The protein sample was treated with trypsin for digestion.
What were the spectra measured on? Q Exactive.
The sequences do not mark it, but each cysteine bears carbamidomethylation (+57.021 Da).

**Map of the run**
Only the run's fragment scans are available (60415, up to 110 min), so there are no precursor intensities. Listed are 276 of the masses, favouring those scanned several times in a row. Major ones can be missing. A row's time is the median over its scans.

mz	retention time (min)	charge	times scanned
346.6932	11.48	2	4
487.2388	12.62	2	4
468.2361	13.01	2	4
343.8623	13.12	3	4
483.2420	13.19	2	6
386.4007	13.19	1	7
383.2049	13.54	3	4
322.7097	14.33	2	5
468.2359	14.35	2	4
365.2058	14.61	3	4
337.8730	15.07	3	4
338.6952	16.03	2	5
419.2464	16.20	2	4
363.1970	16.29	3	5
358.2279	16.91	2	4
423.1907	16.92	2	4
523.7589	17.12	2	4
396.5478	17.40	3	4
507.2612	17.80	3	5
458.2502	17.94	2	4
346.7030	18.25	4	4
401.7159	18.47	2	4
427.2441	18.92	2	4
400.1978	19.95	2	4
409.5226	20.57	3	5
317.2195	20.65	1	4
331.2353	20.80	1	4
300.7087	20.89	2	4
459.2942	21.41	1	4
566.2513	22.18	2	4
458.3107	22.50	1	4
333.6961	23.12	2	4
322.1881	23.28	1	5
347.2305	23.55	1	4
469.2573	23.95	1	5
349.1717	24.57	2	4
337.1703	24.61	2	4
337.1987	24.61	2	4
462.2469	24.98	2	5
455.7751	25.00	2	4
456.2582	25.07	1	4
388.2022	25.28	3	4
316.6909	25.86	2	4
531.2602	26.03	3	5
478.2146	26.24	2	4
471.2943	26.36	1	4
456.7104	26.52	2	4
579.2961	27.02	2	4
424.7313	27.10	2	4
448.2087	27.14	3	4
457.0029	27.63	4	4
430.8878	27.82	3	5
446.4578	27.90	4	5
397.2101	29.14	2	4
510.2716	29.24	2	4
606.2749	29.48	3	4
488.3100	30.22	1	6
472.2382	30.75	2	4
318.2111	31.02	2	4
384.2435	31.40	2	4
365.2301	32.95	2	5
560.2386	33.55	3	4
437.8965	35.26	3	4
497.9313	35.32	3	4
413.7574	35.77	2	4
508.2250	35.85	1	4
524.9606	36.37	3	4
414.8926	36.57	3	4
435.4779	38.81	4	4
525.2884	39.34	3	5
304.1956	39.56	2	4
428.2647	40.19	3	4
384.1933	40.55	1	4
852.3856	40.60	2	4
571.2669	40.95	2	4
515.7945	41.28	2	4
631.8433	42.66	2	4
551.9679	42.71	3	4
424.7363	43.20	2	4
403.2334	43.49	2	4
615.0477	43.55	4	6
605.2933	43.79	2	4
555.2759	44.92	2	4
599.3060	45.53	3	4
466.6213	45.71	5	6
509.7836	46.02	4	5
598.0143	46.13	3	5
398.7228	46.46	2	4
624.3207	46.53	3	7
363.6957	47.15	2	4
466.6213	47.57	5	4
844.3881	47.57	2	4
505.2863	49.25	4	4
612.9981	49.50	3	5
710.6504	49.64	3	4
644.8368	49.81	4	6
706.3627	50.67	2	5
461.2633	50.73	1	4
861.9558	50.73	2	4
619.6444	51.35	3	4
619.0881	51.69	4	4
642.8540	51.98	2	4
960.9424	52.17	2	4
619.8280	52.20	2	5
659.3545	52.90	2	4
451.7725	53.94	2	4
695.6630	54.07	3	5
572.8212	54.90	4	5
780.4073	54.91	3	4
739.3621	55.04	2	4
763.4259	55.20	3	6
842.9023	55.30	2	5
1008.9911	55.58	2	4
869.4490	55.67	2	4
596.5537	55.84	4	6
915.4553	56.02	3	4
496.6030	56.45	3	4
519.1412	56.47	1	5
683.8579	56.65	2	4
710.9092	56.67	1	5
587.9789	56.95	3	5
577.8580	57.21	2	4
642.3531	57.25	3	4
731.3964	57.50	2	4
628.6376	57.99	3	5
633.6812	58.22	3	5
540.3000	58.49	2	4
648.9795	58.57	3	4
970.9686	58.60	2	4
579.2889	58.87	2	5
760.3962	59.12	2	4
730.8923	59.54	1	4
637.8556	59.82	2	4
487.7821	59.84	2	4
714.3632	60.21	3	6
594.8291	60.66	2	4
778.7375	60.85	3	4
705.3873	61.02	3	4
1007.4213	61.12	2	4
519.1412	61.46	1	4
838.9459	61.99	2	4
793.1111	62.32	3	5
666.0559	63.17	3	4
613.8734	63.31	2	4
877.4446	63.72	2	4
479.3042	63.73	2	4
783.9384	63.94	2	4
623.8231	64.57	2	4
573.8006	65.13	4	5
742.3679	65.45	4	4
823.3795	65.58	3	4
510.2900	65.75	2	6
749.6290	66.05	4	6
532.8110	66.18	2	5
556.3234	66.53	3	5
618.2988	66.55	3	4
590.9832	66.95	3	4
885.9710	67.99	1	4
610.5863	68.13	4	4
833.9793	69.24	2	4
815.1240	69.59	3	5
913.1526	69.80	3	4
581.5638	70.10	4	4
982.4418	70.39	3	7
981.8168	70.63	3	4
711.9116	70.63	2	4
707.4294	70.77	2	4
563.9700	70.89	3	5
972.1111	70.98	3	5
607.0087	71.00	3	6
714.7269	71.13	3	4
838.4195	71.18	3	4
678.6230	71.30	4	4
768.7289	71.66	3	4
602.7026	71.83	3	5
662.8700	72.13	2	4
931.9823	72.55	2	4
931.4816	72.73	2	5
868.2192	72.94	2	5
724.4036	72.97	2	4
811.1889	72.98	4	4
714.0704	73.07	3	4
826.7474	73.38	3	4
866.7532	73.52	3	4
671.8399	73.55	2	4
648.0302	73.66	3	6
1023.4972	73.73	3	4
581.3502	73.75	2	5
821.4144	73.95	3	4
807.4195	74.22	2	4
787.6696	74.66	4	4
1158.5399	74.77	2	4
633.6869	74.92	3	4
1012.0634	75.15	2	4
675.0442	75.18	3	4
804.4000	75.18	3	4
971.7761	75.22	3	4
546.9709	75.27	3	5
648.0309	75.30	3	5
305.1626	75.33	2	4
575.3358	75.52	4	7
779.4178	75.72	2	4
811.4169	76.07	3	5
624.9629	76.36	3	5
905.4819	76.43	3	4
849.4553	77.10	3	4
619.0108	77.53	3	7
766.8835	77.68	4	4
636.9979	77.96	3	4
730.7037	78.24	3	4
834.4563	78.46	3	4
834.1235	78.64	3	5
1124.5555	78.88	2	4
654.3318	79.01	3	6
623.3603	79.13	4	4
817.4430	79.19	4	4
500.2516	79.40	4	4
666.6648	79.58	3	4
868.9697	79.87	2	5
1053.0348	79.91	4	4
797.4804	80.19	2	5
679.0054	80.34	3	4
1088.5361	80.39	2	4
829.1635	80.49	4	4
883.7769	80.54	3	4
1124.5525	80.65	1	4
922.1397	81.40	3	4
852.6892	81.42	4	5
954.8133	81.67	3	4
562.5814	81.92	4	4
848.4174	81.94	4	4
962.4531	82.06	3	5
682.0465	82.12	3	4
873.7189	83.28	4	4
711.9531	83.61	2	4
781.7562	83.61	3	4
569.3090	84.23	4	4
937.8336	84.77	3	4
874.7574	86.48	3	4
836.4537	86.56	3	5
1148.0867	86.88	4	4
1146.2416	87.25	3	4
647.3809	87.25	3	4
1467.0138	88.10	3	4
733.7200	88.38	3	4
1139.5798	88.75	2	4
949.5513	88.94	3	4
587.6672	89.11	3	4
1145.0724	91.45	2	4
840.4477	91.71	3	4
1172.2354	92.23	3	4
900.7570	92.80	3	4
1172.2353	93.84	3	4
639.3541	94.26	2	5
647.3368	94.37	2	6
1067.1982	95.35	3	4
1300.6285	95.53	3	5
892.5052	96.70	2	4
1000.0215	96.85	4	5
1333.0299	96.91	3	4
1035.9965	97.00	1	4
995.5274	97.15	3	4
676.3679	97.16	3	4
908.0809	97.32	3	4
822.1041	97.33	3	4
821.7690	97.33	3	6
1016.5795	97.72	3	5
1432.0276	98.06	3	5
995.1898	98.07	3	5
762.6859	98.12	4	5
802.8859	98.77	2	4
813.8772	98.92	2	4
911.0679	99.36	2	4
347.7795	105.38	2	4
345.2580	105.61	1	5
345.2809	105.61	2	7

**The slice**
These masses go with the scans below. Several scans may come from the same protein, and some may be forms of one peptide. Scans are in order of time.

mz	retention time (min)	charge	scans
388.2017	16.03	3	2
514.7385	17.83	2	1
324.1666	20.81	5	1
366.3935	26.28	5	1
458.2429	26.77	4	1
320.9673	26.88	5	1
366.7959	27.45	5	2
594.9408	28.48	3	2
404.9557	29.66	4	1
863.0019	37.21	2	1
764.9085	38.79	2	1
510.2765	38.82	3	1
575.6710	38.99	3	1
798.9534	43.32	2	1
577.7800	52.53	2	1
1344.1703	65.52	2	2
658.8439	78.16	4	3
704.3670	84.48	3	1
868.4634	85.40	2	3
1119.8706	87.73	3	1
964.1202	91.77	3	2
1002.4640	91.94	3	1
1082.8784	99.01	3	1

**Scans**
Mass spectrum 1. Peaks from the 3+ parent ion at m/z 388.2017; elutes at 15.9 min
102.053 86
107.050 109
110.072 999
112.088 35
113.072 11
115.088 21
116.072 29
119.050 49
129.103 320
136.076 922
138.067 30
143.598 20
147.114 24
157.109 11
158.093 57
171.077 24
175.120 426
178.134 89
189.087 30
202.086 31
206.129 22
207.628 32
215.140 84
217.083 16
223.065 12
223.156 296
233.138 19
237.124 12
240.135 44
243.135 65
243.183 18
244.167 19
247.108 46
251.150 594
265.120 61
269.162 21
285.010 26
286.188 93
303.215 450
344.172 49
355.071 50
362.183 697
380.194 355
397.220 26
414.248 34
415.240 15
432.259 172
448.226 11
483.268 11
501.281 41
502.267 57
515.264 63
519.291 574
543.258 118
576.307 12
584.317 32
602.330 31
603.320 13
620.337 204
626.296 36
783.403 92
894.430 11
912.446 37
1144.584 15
Matched peaks: 175.12 -> y1, 303.22 -> y2, 432.26 -> y3, 519.29 -> y4, 620.34 -> y5, 783.40 -> y6, 912.45 -> y7, 251.15 -> b2, 380.19 -> b3, 543.26 -> b4, 157.11 -> y1-H2O, 158.09 -> y1-NH3, 286.19 -> y2-NH3, 143.60 -> y2-NH3++, 414.25 -> y3-H2O, 207.63 -> y3-H2O++, 501.28 -> y4-H2O, 502.27 -> y4-NH3, 602.33 -> y5-H2O, 894.43 -> y7-H2O, 233.14 -> b2-H2O, 362.18 -> b3-H2O, 626.30 -> b5-H2O, 223.16 -> a2, 515.26 -> a4, 171.08 -> TS-H2O internal, 189.09 -> TS internal, 215.14 -> LE-CO internal, 217.08 -> SE internal, 237.12 -> YT-CO internal, 243.14 -> LE internal, 247.11 -> YT-H2O internal, 265.12 -> YT internal, 110.07 -> Imm-H, 112.09 -> Imm-R-NH3, 136.08 -> Imm-Y
Proposed sequence: HLEYTSEKR [secure]

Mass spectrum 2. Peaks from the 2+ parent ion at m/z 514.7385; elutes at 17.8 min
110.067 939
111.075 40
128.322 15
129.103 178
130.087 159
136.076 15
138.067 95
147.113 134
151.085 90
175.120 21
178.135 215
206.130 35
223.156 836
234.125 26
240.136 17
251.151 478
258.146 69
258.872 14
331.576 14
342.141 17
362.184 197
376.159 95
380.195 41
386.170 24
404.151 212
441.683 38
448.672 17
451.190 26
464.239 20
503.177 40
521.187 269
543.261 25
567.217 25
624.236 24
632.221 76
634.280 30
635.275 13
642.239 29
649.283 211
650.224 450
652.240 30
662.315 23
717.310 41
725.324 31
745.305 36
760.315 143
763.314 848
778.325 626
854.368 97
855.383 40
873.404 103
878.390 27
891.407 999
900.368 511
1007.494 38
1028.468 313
Compared with scan 1, this peptide measures about 134.12 Da lighter. The peaks in common include scan 1's b2, b3 and b4. Shifted by that mass: that scan's y6 to 649.28 (y5 here), y7 to 778.33 (y6 here).
Matched peaks: 147.11 -> y1, 649.28 -> y5, 778.33 -> y6, 891.41 -> y7, 251.15 -> b2, 380.20 -> b3, 543.26 -> b4, 441.68 -> b7++, 129.10 -> y1-H2O, 130.09 -> y1-NH3, 760.32 -> y6-H2O, 873.40 -> y7-H2O, 362.18 -> b3-H2O, 223.16 -> a2, 1028.47 -> parent, 503.18 -> YTSE[+21.9819] internal, 136.08 -> Imm-Y
Proposed sequence: HLEYTSEK, carrying a sodium ion in place of a proton (+21.982 Da) at an undetermined site [probable]

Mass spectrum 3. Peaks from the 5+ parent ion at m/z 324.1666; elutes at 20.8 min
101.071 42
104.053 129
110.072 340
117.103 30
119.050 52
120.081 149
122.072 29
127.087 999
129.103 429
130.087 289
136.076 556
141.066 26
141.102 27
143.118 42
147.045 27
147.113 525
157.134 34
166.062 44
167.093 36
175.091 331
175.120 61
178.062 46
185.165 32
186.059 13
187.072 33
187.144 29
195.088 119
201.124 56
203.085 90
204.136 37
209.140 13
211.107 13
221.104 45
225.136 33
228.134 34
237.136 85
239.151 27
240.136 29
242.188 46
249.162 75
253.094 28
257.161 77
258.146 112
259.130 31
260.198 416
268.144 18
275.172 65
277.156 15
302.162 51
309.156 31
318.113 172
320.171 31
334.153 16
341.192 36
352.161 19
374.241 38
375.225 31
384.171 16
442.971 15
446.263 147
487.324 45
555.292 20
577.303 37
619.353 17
Matched peaks: 147.11 -> y1, 204.14 -> y2, 341.19 -> y3, 555.29 -> y5, 237.14 -> b2, 384.17 -> b3, 129.10 -> y1-H2O, 130.09 -> y1-NH3, 320.17 -> b3-CH4SO, 209.14 -> a2, 240.14 -> VGT-H2O internal, 258.15 -> VGT internal, 352.16 -> HVD internal, 104.05 -> Imm-M, 110.07 -> Imm-H
Proposed sequence: VHM[+15.9949]NVGTIGHVDHGK [probable]

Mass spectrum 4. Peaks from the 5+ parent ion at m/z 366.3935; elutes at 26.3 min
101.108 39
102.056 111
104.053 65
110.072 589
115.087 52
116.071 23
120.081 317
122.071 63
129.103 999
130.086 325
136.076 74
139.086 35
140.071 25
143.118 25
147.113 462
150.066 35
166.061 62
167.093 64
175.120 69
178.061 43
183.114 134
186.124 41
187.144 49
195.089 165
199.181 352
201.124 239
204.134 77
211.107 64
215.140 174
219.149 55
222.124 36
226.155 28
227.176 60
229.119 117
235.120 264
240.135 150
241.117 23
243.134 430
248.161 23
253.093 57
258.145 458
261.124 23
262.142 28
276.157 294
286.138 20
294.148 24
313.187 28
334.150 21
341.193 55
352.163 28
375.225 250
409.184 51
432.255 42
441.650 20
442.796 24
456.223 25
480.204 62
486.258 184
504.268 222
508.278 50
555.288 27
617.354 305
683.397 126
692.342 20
Matched peaks: 147.11 -> y1, 204.13 -> y2, 341.19 -> y3, 456.22 -> y4, 555.29 -> y5, 692.34 -> y6, 129.10 -> y1-H2O, 130.09 -> y1-NH3, 186.12 -> y2-H2O, 101.11 -> Imm-K, 104.05 -> Imm-M, 110.07 -> Imm-H
Proposed sequence: TKPHMNVGTIGHVDHGK [uncertain]

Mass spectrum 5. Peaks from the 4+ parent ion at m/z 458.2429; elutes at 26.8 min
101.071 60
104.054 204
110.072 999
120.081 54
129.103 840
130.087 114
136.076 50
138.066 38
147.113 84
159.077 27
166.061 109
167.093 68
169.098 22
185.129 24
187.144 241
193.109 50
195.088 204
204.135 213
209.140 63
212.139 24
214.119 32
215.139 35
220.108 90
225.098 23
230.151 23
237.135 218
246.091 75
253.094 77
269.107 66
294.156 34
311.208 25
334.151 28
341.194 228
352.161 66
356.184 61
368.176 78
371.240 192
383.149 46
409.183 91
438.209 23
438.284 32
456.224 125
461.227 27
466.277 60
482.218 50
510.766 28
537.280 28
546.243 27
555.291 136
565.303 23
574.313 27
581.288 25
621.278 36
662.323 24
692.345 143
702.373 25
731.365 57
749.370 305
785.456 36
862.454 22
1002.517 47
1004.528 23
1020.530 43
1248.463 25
Against scan 3, the neutral mass is about 213.15 Da heavier. Recurring here: scan 3's y1, y2, y3 and y5.
Matched peaks: 147.11 -> y1, 204.14 -> y2, 341.19 -> y3, 456.22 -> y4, 555.29 -> y5, 692.35 -> y6, 749.37 -> y7, 862.45 -> y8, 1020.53 -> y10, 510.77 -> y10++, 230.15 -> b2, 466.28 -> b4, 356.18 -> b6++, 129.10 -> y1-H2O, 130.09 -> y1-NH3, 438.21 -> y4-H2O, 537.28 -> y5-H2O, 731.37 -> y7-H2O, 1002.52 -> y10-H2O, 212.14 -> b2-H2O, 311.21 -> b3-H2O, 438.28 -> a4, 159.08 -> GT internal, 167.09 -> GH-CO internal, 187.14 -> TI-CO internal, 195.09 -> GH internal, 209.14 -> VH-CO internal, 214.12 -> NV internal, 215.14 -> TI internal, 225.10 -> DH-CO internal, 237.14 -> VH internal, 246.09 -> MN internal, 253.09 -> DH internal, 269.11 -> HM internal, 294.16 -> GHV internal, 352.16 -> HVD internal, 368.18 -> VHM internal, 383.15 -> HMN internal, 409.18 -> GHVD internal, 482.22 -> VHMN internal, 104.05 -> Imm-M, 110.07 -> Imm-H
Proposed sequence: TKVHMNVGTIGHVDHGK [secure]

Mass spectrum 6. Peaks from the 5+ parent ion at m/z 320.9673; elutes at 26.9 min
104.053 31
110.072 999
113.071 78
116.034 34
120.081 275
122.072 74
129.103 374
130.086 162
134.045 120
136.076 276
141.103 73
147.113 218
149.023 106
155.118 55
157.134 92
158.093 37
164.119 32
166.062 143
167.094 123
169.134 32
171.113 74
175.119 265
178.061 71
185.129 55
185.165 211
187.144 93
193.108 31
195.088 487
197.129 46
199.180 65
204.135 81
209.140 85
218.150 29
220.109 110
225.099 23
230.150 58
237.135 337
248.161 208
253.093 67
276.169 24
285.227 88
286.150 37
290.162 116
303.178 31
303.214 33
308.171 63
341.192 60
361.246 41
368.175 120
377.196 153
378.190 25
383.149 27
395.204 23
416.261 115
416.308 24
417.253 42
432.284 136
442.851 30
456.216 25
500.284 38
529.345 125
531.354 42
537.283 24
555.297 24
Against scan 3, the neutral mass is about 16.00 Da lighter. The peaks in common include scan 3's b2, y1, y2 and y3. Shifted by that mass: that scan's b3 to 368.18.
Matched peaks: 147.11 -> y1, 204.14 -> y2, 341.19 -> y3, 456.22 -> y4, 237.14 -> b2, 368.18 -> b3, 129.10 -> y1-H2O, 130.09 -> y1-NH3, 537.28 -> y5-H2O, 209.14 -> a2, 308.17 -> IGH internal, 383.15 -> HMN internal, 104.05 -> Imm-M, 110.07 -> Imm-H
Proposed sequence: VHMNVGTIGHVDHGK [secure]

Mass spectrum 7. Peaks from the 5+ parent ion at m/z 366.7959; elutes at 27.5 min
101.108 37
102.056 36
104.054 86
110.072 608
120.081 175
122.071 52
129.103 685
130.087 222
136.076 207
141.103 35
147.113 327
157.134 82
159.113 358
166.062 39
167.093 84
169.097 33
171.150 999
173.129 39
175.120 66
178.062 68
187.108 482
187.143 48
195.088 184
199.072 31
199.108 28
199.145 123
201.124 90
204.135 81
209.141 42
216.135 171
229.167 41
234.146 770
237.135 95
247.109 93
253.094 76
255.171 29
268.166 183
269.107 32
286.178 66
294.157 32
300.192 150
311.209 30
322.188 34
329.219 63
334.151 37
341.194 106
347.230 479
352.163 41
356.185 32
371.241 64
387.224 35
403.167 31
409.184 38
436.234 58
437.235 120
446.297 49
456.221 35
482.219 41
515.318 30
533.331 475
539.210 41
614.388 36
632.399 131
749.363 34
Same neutral mass as scan 5, at another charge. Shared peaks include that scan's b6++, y1, y2, y3, y4 and y7.
Matched peaks: 147.11 -> y1, 204.14 -> y2, 341.19 -> y3, 456.22 -> y4, 749.36 -> y7, 329.22 -> b3, 356.19 -> b6++, 129.10 -> y1-H2O, 130.09 -> y1-NH3, 187.11 -> y2-NH3, 311.21 -> b3-H2O, 294.16 -> GHV internal, 352.16 -> HVD internal, 409.18 -> GHVD internal, 482.22 -> VHMN internal, 101.11 -> Imm-K, 104.05 -> Imm-M, 110.07 -> Imm-H
Proposed sequence: TKVHMNVGTIGHVDHGK [probable]
Another precursor seems to contribute: VVSVLSK/2 at m/z 366.24, with 199.15 -> b2, 234.15 -> y2, 286.18 -> b3, 347.23 -> y3, 446.30 -> y4, 533.33 -> y5, 632.40 -> y6

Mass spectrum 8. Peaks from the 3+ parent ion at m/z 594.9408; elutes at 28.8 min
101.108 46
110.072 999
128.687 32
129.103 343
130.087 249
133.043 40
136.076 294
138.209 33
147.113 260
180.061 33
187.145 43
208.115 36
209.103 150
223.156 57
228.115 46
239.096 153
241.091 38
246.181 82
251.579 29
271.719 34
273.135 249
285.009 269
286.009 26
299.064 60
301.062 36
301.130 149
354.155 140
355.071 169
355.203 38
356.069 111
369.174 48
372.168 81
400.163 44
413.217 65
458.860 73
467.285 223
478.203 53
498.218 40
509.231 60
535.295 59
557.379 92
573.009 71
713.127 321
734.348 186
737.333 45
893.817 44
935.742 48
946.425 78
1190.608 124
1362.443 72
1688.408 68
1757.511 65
Matched peaks: 147.11 -> y1, 246.18 -> y2, 301.13 -> b2, 372.17 -> b3, 509.23 -> b4, 737.33 -> b6, 369.17 -> b6++, 129.10 -> y1-H2O, 130.09 -> y1-NH3, 354.16 -> b3-H2O, 273.14 -> a2, 209.10 -> AH internal, 478.20 -> PGHAD internal, 101.11 -> Imm-K, 110.07 -> Imm-H, 133.04 -> Imm-C(cam), 136.08 -> Imm-Y
Proposed sequence: HYAHIDCPGHADYVK [probable]

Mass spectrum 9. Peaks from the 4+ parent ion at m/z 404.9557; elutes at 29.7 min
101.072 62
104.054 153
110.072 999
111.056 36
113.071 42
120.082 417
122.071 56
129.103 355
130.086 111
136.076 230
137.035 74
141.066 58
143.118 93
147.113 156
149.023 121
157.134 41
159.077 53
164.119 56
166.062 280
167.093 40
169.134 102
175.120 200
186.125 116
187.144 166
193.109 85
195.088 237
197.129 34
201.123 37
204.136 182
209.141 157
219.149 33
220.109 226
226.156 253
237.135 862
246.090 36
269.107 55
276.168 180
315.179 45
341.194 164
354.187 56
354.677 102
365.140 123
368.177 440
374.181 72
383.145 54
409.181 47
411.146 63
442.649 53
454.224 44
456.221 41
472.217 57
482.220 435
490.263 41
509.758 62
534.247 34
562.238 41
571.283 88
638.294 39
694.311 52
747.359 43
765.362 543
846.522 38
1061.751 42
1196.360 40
Matched peaks: 147.11 -> y1, 204.14 -> y2, 341.19 -> y3, 456.22 -> y4, 354.68 -> y6++, 765.36 -> y7, 237.14 -> b2, 368.18 -> b3, 482.22 -> b4, 129.10 -> y1-H2O, 130.09 -> y1-NH3, 186.13 -> y2-H2O, 747.36 -> y7-H2O, 374.18 -> y7-H2O++, 509.76 -> y10-H2O++, 209.14 -> a2, 454.22 -> a4, 141.07 -> GT-H2O internal, 159.08 -> GT internal, 167.09 -> HG-CO internal, 195.09 -> HG internal, 246.09 -> MN internal, 269.11 -> HM internal, 104.05 -> Imm-M, 110.07 -> Imm-H
Proposed sequence: VHMNVGTIGH[+15.9949]VDHGK [outside chance] / VHMNVGTIGHVDH[+15.9949]GK [outside chance]
Localization is not certain.

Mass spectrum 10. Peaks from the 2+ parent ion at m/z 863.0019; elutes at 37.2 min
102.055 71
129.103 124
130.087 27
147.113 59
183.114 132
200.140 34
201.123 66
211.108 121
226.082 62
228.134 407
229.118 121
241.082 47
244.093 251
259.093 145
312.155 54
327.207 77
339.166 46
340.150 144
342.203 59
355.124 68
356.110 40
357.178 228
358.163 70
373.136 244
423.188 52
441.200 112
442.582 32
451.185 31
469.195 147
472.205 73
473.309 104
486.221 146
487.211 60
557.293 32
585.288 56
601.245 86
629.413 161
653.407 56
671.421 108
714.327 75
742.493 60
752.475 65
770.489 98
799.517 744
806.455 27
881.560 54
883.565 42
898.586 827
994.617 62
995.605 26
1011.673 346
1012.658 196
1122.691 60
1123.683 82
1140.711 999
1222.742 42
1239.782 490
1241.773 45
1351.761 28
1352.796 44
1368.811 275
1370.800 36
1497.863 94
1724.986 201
Matched peaks: 147.11 -> y1, 473.31 -> y4, 629.41 -> y5, 742.49 -> y6, 799.52 -> y7, 898.59 -> y8, 1011.67 -> y9, 1140.71 -> y10, 1239.78 -> y11, 1368.81 -> y12, 1497.86 -> y13, 806.46 -> y14++, 228.13 -> b2, 357.18 -> b3, 486.22 -> b4, 585.29 -> b5, 714.33 -> b6, 129.10 -> y1-H2O, 130.09 -> y1-NH3, 881.56 -> y8-NH3, 1122.69 -> y10-H2O, 1123.68 -> y10-NH3, 1222.74 -> y11-NH3, 211.11 -> b2-NH3, 339.17 -> b3-H2O, 340.15 -> b3-NH3, 469.20 -> b4-NH3, 200.14 -> a2, 557.29 -> a5, 1724.99 -> parent, 201.12 -> EV-CO internal, 226.08 -> NE-H2O internal, 229.12 -> EV internal, 241.08 -> EE-H2O internal, 244.09 -> NE internal, 259.09 -> EE internal, 342.20 -> VEI internal, 355.12 -> NEE-H2O internal, 358.16 -> EEV internal, 373.14 -> NEE internal, 472.21 -> NEEV internal, 102.06 -> Imm-E
Proposed sequence: LNEEVEIVGIRPTKK [secure]

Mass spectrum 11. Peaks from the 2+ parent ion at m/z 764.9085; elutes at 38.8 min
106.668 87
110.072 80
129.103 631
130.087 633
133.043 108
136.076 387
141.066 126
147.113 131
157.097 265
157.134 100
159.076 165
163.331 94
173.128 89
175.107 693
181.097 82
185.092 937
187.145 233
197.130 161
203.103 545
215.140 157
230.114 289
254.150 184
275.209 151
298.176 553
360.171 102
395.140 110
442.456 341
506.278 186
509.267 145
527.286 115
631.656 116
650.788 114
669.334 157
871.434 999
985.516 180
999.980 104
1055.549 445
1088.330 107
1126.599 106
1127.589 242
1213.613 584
Matched peaks: 147.11 -> y1, 275.21 -> y2, 506.28 -> y4, 669.33 -> y5, 871.43 -> y7, 1055.55 -> y9, 1126.60 -> y10, 1213.61 -> y11, 203.10 -> b2, 129.10 -> y1-H2O, 130.09 -> y1-NH3, 185.09 -> b2-H2O, 298.18 -> b3-H2O, 527.29 -> b6-H2O, 175.11 -> a2, 141.07 -> SA-H2O internal, 159.08 -> SA internal, 187.15 -> TL-CO internal, 197.13 -> TL-H2O internal, 215.14 -> TL internal, 230.11 -> SAA internal, 360.17 -> CAK internal, 395.14 -> YCA internal, 133.04 -> Imm-C(cam), 136.08 -> Imm-Y
Proposed sequence: TTLSAAITTYCAKK [secure]

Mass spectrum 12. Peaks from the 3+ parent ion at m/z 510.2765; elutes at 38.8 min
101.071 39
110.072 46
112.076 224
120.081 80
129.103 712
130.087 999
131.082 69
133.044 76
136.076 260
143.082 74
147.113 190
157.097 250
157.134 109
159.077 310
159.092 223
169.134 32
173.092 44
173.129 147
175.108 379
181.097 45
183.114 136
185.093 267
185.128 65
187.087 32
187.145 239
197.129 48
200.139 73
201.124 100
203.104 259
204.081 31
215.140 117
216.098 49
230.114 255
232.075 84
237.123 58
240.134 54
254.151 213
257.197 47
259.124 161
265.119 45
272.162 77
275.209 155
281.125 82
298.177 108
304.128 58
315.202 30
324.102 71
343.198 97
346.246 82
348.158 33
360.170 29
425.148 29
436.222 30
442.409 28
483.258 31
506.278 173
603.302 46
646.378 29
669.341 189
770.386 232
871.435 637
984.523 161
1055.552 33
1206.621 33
The same neutral mass as scan 11, at another charge and at about the same time. Shared peaks include scan 11's b2, y1, y2, y4, y5, y7 and y9.
Matched peaks: 147.11 -> y1, 275.21 -> y2, 346.25 -> y3, 506.28 -> y4, 669.34 -> y5, 770.39 -> y6, 871.44 -> y7, 436.22 -> y7++, 984.52 -> y8, 1055.55 -> y9, 203.10 -> b2, 129.10 -> y1-H2O, 130.09 -> y1-NH3, 257.20 -> y2-H2O, 185.09 -> b2-H2O, 298.18 -> b3-H2O, 175.11 -> a2, 131.08 -> SA-CO internal, 143.08 -> AA internal, 157.13 -> AI-CO internal, 159.08 -> SA internal, 173.13 -> LS-CO internal, 183.11 -> LS-H2O internal, 185.13 -> AI internal, 187.15 -> TL-CO internal, 197.13 -> TL-H2O internal, 200.14 -> AK internal, 201.12 -> LS internal, 204.08 -> CA-CO internal, 215.14 -> TL internal, 230.11 -> SAA internal, 232.08 -> CA internal, 237.12 -> TY-CO internal, 254.15 -> LSA-H2O internal, 265.12 -> TY internal, 272.16 -> LSA internal, 324.10 -> YC internal, 343.20 -> LSAA internal, 360.17 -> CAK internal, 425.15 -> TYC internal, 133.04 -> Imm-C(cam), 136.08 -> Imm-Y
Proposed sequence: TTLSAAITTYCAKK [secure]

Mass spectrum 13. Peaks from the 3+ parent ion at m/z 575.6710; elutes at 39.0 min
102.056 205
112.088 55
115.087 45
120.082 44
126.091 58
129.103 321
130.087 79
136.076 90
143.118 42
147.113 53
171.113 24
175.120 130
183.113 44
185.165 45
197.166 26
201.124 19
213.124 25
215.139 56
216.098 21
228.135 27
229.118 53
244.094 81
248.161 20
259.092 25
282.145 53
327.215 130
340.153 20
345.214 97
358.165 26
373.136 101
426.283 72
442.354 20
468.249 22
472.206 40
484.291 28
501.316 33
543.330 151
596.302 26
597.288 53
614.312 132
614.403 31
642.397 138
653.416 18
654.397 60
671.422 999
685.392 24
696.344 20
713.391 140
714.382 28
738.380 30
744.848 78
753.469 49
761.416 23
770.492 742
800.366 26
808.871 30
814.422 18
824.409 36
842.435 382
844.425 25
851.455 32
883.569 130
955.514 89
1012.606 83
Matched peaks: 147.11 -> y1, 248.16 -> y2, 345.21 -> y3, 501.32 -> y4, 614.40 -> y5, 671.42 -> y6, 770.49 -> y7, 883.57 -> y8, 1012.61 -> y9, 685.39 -> y12++, 614.31 -> b5, 713.39 -> b6, 842.44 -> b7, 955.51 -> b8, 129.10 -> y1-H2O, 130.09 -> y1-NH3, 484.29 -> y4-NH3, 653.42 -> y6-H2O, 654.40 -> y6-NH3, 327.22 -> y6-H2O++, 753.47 -> y7-NH3, 468.25 -> b4-NH3, 596.30 -> b5-H2O, 597.29 -> b5-NH3, 824.41 -> b7-H2O, 143.12 -> GI-CO internal, 171.11 -> GI internal, 201.12 -> EV-CO internal, 216.10 -> NE-CO internal, 228.14 -> LN internal, 229.12 -> EV internal, 244.09 -> NE internal, 259.09 -> EE internal, 340.15 -> EEV-H2O internal, 358.17 -> EEV internal, 373.14 -> NEE internal, 426.28 -> VGIR internal, 472.21 -> NEEV internal, 102.06 -> Imm-E, 112.09 -> Imm-R-NH3
Proposed sequence: KLNEEVEIVGIRPTK [secure]

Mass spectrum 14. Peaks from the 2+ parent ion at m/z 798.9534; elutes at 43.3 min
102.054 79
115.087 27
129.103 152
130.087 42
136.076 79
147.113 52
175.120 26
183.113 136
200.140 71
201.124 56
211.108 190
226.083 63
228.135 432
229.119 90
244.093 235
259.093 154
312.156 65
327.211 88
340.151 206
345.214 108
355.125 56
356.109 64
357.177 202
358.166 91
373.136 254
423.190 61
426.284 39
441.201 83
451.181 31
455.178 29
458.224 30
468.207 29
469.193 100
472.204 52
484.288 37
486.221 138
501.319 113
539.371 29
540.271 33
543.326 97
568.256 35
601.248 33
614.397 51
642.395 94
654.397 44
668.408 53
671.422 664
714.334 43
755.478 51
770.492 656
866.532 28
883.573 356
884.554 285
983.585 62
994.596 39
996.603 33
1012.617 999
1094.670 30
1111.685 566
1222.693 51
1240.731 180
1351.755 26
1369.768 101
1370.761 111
Relative to scan 10, the neutral mass is about 128.10 Da lighter. The peaks in common include scan 10's b2, b3, b4, b6 and y1. Shifted by that mass: scan 10's y4 to 345.21 (y3 here), y5 to 501.32 (y4 here), y6 to 614.40 (y5 here), y7 to 671.42 (y6 here), y8 to 770.49 (y7 here).
Matched peaks: 147.11 -> y1, 345.21 -> y3, 501.32 -> y4, 614.40 -> y5, 671.42 -> y6, 770.49 -> y7, 883.57 -> y8, 1012.62 -> y9, 1111.69 -> y10, 1240.73 -> y11, 1369.77 -> y12, 228.14 -> b2, 357.18 -> b3, 486.22 -> b4, 714.33 -> b6, 129.10 -> y1-H2O, 130.09 -> y1-NH3, 484.29 -> y4-NH3, 654.40 -> y6-NH3, 1351.76 -> y12-H2O, 211.11 -> b2-NH3, 340.15 -> b3-NH3, 468.21 -> b4-H2O, 469.19 -> b4-NH3, 200.14 -> a2, 458.22 -> a4, 201.12 -> EV-CO internal, 226.08 -> NE-H2O internal, 229.12 -> EV internal, 244.09 -> NE internal, 259.09 -> EE internal, 355.13 -> NEE-H2O internal, 373.14 -> NEE internal, 426.28 -> VGIR internal, 472.20 -> NEEV internal, 102.05 -> Imm-E, 1370.76 -> y12 isotope
Proposed sequence: LNEEVEIVGIRPTK [secure]

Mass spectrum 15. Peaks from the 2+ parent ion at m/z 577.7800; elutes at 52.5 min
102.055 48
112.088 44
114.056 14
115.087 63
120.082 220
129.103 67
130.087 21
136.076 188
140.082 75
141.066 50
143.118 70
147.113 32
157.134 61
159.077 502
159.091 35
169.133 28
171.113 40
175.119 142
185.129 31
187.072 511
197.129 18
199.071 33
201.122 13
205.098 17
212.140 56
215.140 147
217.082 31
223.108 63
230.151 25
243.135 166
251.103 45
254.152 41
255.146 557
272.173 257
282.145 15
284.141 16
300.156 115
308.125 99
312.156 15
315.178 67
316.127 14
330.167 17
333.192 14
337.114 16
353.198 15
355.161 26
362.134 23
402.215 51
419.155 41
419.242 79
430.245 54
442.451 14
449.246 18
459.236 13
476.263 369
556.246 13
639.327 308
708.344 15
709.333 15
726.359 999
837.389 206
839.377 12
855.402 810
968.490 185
Matched peaks: 175.12 -> y1, 272.17 -> y2, 419.24 -> y3, 476.26 -> y4, 639.33 -> y5, 726.36 -> y6, 855.40 -> y7, 968.49 -> y8, 187.07 -> b2, 300.16 -> b3, 255.15 -> y2-NH3, 402.22 -> y3-NH3, 459.24 -> y4-NH3, 708.34 -> y6-H2O, 709.33 -> y6-NH3, 837.39 -> y7-H2O, 282.15 -> b3-H2O, 159.08 -> a2, 157.13 -> AL-CO internal, 185.13 -> AL internal, 199.07 -> ES-H2O internal, 205.10 -> GF internal, 215.14 -> LE-CO internal, 217.08 -> ES internal, 223.11 -> SY-CO internal, 243.14 -> LE internal, 251.10 -> SY internal, 308.13 -> SYG internal, 312.16 -> LES-H2O internal, 330.17 -> LES internal, 102.06 -> Imm-E, 112.09 -> Imm-R-NH3, 120.08 -> Imm-F, 136.08 -> Imm-Y
Proposed sequence: DALESYGFPR [secure]

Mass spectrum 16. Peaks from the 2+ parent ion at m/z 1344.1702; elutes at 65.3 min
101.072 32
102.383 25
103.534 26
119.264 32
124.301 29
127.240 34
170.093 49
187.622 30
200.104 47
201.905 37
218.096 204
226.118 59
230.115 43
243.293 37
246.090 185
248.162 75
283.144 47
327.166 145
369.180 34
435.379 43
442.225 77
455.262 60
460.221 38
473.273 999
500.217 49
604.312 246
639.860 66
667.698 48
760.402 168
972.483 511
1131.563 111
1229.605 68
Matched peaks: 248.16 -> y2, 473.27 -> y4, 604.31 -> y5, 760.40 -> y7, 972.48 -> y9, 1229.61 -> y12, 246.09 -> b2, 460.22 -> b4, 455.26 -> y4-H2O, 500.22 -> b5-NH3, 218.10 -> a2, 200.10 -> AQ internal, 226.12 -> PQ internal, 230.12 -> QT internal, 327.17 -> PQT internal, 369.18 -> PDGV internal, 101.07 -> Imm-Q
Proposed sequence: NMITGAAQMDGGVLVVSAPDGVMPQTK [probable]

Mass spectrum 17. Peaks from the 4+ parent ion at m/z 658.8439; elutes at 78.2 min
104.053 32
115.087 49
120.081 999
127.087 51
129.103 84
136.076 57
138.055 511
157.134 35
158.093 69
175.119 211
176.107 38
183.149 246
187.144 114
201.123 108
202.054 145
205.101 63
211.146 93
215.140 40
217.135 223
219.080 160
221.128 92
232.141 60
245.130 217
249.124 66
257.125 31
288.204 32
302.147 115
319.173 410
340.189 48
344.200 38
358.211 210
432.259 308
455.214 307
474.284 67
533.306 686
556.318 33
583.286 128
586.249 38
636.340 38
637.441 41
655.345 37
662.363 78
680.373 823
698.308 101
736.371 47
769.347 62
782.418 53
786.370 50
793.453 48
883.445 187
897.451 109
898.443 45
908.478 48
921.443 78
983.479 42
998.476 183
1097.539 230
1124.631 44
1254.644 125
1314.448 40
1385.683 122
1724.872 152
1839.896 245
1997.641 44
Matched peaks: 175.12 -> y1, 232.14 -> y2, 319.17 -> y3, 432.26 -> y4, 533.31 -> y5, 680.37 -> y6, 793.45 -> y7, 908.48 -> y8, 583.29 -> b5, 698.31 -> b6, 769.35 -> b7, 897.45 -> b8, 1254.64 -> b11, 1385.68 -> b12, 1724.87 -> b15, 1839.90 -> b16, 158.09 -> y1-NH3, 302.15 -> y3-NH3, 662.36 -> y6-H2O, 183.15 -> PI-CO internal, 187.14 -> TI-CO internal, 201.12 -> IS internal, 211.15 -> PI internal, 215.14 -> TI internal, 217.14 -> PF-CO internal, 221.13 -> FT-CO internal, 245.13 -> PF internal, 249.12 -> FT internal, 340.19 -> PIE internal, 358.21 -> PFL internal, 455.21 -> PIED internal, 104.05 -> Imm-M, 120.08 -> Imm-F
Proposed sequence: DPVRDDAKPFLMPIEDIFTISGR [secure]
Another precursor seems to contribute: AM[+15.9949]VDFFDWLR/2 at m/z 658.31, with 219.08 -> b2, 288.20 -> y2, 474.28 -> y3, 883.45 -> y6, 998.48 -> y7, 1097.54 -> y8

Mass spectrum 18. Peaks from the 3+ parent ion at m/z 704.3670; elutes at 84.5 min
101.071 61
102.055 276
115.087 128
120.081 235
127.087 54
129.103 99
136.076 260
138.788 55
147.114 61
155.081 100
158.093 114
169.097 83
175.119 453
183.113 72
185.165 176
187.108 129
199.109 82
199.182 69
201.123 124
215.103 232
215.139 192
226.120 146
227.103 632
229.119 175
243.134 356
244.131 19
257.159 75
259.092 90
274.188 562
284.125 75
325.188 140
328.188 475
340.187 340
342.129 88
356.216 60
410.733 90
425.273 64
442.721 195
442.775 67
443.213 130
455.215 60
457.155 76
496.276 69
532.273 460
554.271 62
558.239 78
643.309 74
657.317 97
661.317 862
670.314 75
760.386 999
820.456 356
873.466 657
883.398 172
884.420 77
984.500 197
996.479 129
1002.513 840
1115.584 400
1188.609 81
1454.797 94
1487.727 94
Matched peaks: 175.12 -> y1, 274.19 -> y2, 532.27 -> y4, 661.32 -> y5, 760.39 -> y6, 873.47 -> y7, 1002.51 -> y8, 215.10 -> b2, 328.19 -> b3, 657.32 -> b6, 883.40 -> b8, 158.09 -> y1-NH3, 257.16 -> y2-NH3, 643.31 -> y5-H2O, 984.50 -> y8-H2O, 187.11 -> a2, 199.11 -> PE-CO internal, 201.12 -> DL-CO internal, 215.14 -> EL-CO internal, 227.10 -> PE internal, 229.12 -> DL internal, 243.13 -> EL internal, 259.09 -> EE internal, 340.19 -> PEL internal, 342.13 -> DPE internal, 356.22 -> ELI internal, 443.21 -> DLVD internal, 455.22 -> DPEL internal, 457.16 -> DDPE internal, 102.06 -> Imm-E
Proposed sequence: VDLVDDPELIELVEEEVR [secure]

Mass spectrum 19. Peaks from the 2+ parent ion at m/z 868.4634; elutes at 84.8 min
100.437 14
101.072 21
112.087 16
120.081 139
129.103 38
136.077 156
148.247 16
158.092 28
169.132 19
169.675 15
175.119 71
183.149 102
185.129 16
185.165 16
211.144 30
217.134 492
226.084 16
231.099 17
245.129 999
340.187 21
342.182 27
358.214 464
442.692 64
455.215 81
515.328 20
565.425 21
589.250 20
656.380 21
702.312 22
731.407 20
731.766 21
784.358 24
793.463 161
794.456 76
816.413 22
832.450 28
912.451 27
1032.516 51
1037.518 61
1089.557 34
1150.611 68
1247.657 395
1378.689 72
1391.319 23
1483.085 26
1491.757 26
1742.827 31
Against scan 17, the neutral mass is about 896.43 Da lighter. The peaks in common include that scan's y1 and y7. Shifted by that mass: scan 17's b11 to 358.21 (b3 here).
Matched peaks: 175.12 -> y1, 793.46 -> y7, 1037.52 -> y9, 1150.61 -> y10, 1247.66 -> y11, 1378.69 -> y12, 245.13 -> b2, 358.21 -> b3, 158.09 -> y1-NH3, 217.13 -> a2, 183.15 -> PI-CO internal, 211.14 -> PI internal, 340.19 -> PIE internal, 342.18 -> LMP internal, 455.22 -> PIED internal, 112.09 -> Imm-R-NH3, 120.08 -> Imm-F
Proposed sequence: PFLMPIEDIFTISGR [secure]

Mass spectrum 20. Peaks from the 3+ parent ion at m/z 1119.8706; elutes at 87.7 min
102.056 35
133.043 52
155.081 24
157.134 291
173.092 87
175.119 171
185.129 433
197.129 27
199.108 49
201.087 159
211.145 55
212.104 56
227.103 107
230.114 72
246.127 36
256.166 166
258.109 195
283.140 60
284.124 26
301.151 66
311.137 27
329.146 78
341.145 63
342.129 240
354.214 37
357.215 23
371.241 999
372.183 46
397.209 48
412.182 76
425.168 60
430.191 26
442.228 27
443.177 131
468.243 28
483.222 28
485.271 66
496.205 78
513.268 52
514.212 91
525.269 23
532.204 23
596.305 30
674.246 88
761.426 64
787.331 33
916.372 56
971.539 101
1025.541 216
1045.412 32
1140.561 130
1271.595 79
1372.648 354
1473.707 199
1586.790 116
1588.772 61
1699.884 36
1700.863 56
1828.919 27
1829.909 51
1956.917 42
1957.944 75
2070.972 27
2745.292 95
Matched peaks: 175.12 -> y1, 371.24 -> y3, 761.43 -> y6, 1025.54 -> y8, 1140.56 -> y9, 1271.60 -> y10, 1372.65 -> y11, 1473.71 -> y12, 1586.79 -> y13, 1699.88 -> y14, 1828.92 -> y15, 1957.94 -> y16, 185.13 -> b2, 256.17 -> b3, 442.23 -> b5, 513.27 -> b6, 354.21 -> y3-NH3, 596.31 -> b7-H2O, 157.13 -> a2, 485.27 -> a6, 155.08 -> AT-H2O internal, 173.09 -> AT internal, 197.13 -> PV internal, 199.11 -> TP internal, 201.09 -> AE internal, 212.10 -> GAT-H2O internal, 227.10 -> PE internal, 230.11 -> GAT internal, 258.11 -> AEG internal, 329.15 -> AEGA internal, 342.13 -> PED internal, 443.18 -> TPED internal, 514.21 -> PEDTA internal, 532.20 -> CIEE internal, 674.25 -> PEDTAC internal, 102.06 -> Imm-E, 133.04 -> Imm-C(cam), 1829.91 -> y15 isotope
Proposed sequence: ALAEGATPEDTACIEELLTTMDTYFKDPVR [secure]

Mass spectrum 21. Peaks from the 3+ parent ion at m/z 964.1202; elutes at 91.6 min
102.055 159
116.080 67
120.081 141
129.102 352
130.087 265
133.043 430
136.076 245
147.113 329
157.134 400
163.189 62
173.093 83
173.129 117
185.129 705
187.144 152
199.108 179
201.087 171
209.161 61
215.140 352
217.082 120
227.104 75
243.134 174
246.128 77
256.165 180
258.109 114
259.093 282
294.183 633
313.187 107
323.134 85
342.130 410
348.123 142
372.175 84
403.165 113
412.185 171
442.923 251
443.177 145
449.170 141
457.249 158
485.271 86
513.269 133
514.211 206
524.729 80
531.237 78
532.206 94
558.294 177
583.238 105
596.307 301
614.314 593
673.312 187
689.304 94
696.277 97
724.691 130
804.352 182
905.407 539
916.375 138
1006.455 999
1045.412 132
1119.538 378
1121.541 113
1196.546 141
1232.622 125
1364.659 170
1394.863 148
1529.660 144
Compared with scan 20, this peptide measures about 467.25 Da lighter. Shared peaks include scan 20's b2, b3 and b6. Shifted by that mass: scan 20's y6 to 294.18 (y2 here), y8 to 558.29 (y4 here), y9 to 673.31 (y5 here), y10 to 804.35 (y6 here), y11 to 905.41 (y7 here).
Matched peaks: 147.11 -> y1, 294.18 -> y2, 457.25 -> y3, 558.29 -> y4, 673.31 -> y5, 804.35 -> y6, 905.41 -> y7, 1006.46 -> y8, 1119.54 -> y9, 1232.62 -> y10, 185.13 -> b2, 256.17 -> b3, 513.27 -> b6, 614.31 -> b7, 1529.66 -> b15, 129.10 -> y1-H2O, 130.09 -> y1-NH3, 596.31 -> b7-H2O, 157.13 -> a2, 485.27 -> a6, 173.09 -> AT internal, 187.14 -> LT-CO internal, 199.11 -> TP internal, 201.09 -> AE internal, 215.14 -> LT internal, 217.08 -> DT internal, 227.10 -> PE internal, 243.13 -> IE internal, 258.11 -> AEG internal, 259.09 -> EE internal, 342.13 -> PED internal, 348.12 -> TMD internal, 372.18 -> IEE internal, 403.17 -> CIE internal, 412.19 -> TYF internal, 443.18 -> TPED internal, 449.17 -> TTMD internal, 514.21 -> PEDTA internal, 532.21 -> CIEE internal, 102.06 -> Imm-E, 120.08 -> Imm-F, 133.04 -> Imm-C(cam), 136.08 -> Imm-Y
Proposed sequence: ALAEGATPEDTACIEELLTTMDTYFK [secure]

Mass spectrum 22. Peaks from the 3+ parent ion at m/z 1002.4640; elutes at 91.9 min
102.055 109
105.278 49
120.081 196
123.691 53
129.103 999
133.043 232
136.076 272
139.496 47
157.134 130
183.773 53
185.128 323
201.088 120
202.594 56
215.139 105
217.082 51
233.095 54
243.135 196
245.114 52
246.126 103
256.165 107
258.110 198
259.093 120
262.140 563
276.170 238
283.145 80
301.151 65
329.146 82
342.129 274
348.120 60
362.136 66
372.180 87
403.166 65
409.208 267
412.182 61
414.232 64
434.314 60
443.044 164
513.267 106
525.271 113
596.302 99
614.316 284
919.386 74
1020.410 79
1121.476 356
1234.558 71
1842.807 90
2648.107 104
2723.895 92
Relative to scan 21, this peptide measures about 115.03 Da heavier. The peaks in common include that scan's b2, b3, b6 and b7. Moved by the same mass: that scan's y1 to 262.14 (y2 here), y2 to 409.21 (y3 here), y6 to 919.39 (y7 here), y8 to 1121.48 (y9 here), y9 to 1234.56 (y10 here).
Matched peaks: 262.14 -> y2, 409.21 -> y3, 919.39 -> y7, 1121.48 -> y9, 1234.56 -> y10, 185.13 -> b2, 256.17 -> b3, 513.27 -> b6, 614.32 -> b7, 245.11 -> y2-NH3, 596.30 -> b7-H2O, 157.13 -> a2, 258.11 -> AEG internal, 329.15 -> AEGA internal, 342.13 -> PED internal, 348.12 -> TMD internal, 403.17 -> CIE internal, 102.06 -> Imm-E, 120.08 -> Imm-F, 133.04 -> Imm-C(cam), 136.08 -> Imm-Y
Proposed sequence: ALAEGATPEDTACIEELLTTMDTYFKD [probable]

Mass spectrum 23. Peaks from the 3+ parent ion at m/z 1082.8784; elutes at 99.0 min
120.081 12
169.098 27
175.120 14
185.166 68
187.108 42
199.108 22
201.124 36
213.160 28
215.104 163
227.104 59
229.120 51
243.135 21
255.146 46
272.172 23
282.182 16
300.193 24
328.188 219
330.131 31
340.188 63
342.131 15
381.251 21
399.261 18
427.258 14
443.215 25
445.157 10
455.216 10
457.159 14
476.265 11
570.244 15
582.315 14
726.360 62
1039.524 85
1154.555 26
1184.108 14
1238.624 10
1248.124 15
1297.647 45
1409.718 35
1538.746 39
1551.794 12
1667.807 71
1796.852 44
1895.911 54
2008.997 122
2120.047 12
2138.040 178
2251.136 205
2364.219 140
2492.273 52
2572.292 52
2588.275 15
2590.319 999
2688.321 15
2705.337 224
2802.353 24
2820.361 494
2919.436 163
Compared with scan 18, the neutral mass is about 1135.53 Da heavier. The peaks in common include that scan's b2, b3 and y1. Moved by the same mass: scan 18's y2 to 1409.72 (y12 here), y4 to 1667.81 (y14 here), y5 to 1796.85 (y15 here), y6 to 1895.91 (y16 here), y7 to 2009.00 (y17 here).
Matched peaks: 175.12 -> y1, 272.17 -> y2, 476.27 -> y4, 726.36 -> y6, 1039.52 -> y9, 1154.56 -> y10, 1409.72 -> y12, 1538.75 -> y13, 1667.81 -> y14, 1796.85 -> y15, 1895.91 -> y16, 2009.00 -> y17, 2138.04 -> y18, 2251.14 -> y19, 2364.22 -> y20, 2590.32 -> y22, 2705.34 -> y23, 2820.36 -> y24, 2919.44 -> y25, 215.10 -> b2, 328.19 -> b3, 427.26 -> b4, 1238.62 -> b11, 255.15 -> y2-NH3, 2120.05 -> y18-H2O, 2572.29 -> y22-H2O, 2688.32 -> y23-NH3, 2802.35 -> y24-H2O, 187.11 -> a2, 300.19 -> a3, 399.26 -> a4, 185.17 -> LV-CO internal, 199.11 -> PE-CO internal, 201.12 -> DL-CO internal, 213.16 -> LV internal, 227.10 -> PE internal, 229.12 -> DL internal, 243.14 -> EL internal, 330.13 -> VDD internal, 340.19 -> PEL internal, 342.13 -> DPE internal, 443.22 -> DLVD internal, 455.22 -> DPEL internal, 457.16 -> DDPE internal, 582.32 -> PELIE internal, 120.08 -> Imm-F
Proposed sequence: VDLVDDPELIELVEEEVRDALESYGFPR [secure]

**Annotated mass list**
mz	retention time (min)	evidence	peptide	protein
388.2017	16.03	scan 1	HLEYTSEKR	tufA
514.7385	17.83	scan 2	HLEYTSEK and a sodium ion in place of a proton (+21.982 Da), position not fixed by the fragments	tufA
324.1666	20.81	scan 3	VHM[+15.9949]NVGTIGHVDHGK	tufA
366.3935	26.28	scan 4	TKPHMNVGTIGHVDHGK (uncertain)	a variant or close relative of tufA, if the peptide is right
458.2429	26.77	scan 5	TKVHMNVGTIGHVDHGK	tufA
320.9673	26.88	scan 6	VHMNVGTIGHVDHGK	tufA
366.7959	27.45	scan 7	TKVHMNVGTIGHVDHGK	tufA
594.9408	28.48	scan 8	HYAHIDCPGHADYVK	tufA
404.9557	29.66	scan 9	VHMNVGTIGH[+15.9949]VDHGK (only a guess)	tufA, if the peptide is right
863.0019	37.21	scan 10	LNEEVEIVGIRPTKK	tufA
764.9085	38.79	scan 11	TTLSAAITTYCAKK	tufA
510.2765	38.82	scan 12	TTLSAAITTYCAKK	tufA
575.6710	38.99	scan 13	KLNEEVEIVGIRPTK	tufA
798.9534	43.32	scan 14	LNEEVEIVGIRPTK	tufA
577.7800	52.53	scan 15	DALESYGFPR	tufA
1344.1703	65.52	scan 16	NMITGAAQMDGGVLVVSAPDGVMPQTK	tufA
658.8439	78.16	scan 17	DPVRDDAKPFLMPIEDIFTISGR	tufA
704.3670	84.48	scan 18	VDLVDDPELIELVEEEVR	tufA
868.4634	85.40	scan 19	PFLMPIEDIFTISGR	tufA
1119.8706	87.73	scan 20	ALAEGATPEDTACIEELLTTMDTYFKDPVR	tufA
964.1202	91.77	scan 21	ALAEGATPEDTACIEELLTTMDTYFK	tufA
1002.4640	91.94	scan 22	ALAEGATPEDTACIEELLTTMDTYFKD	tufA
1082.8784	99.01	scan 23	VDLVDDPELIELVEEEVRDALESYGFPR	tufA

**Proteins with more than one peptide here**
- Scans 1, 2, 3, 5, 6, 7, 8, 10, 11, 12, 13, 14, 15, 16, 17, 18, 19, 20, 21, 22 and 23: 18 peptides of Elongation factor Tu (tufA, A0A0B7GXP9, Treponema phagedenis). These scans cover residues 9-39, 67-117, 138-165, 177-225 and 239-254 of its 395 residues. Scans 4 and 9 may belong here too.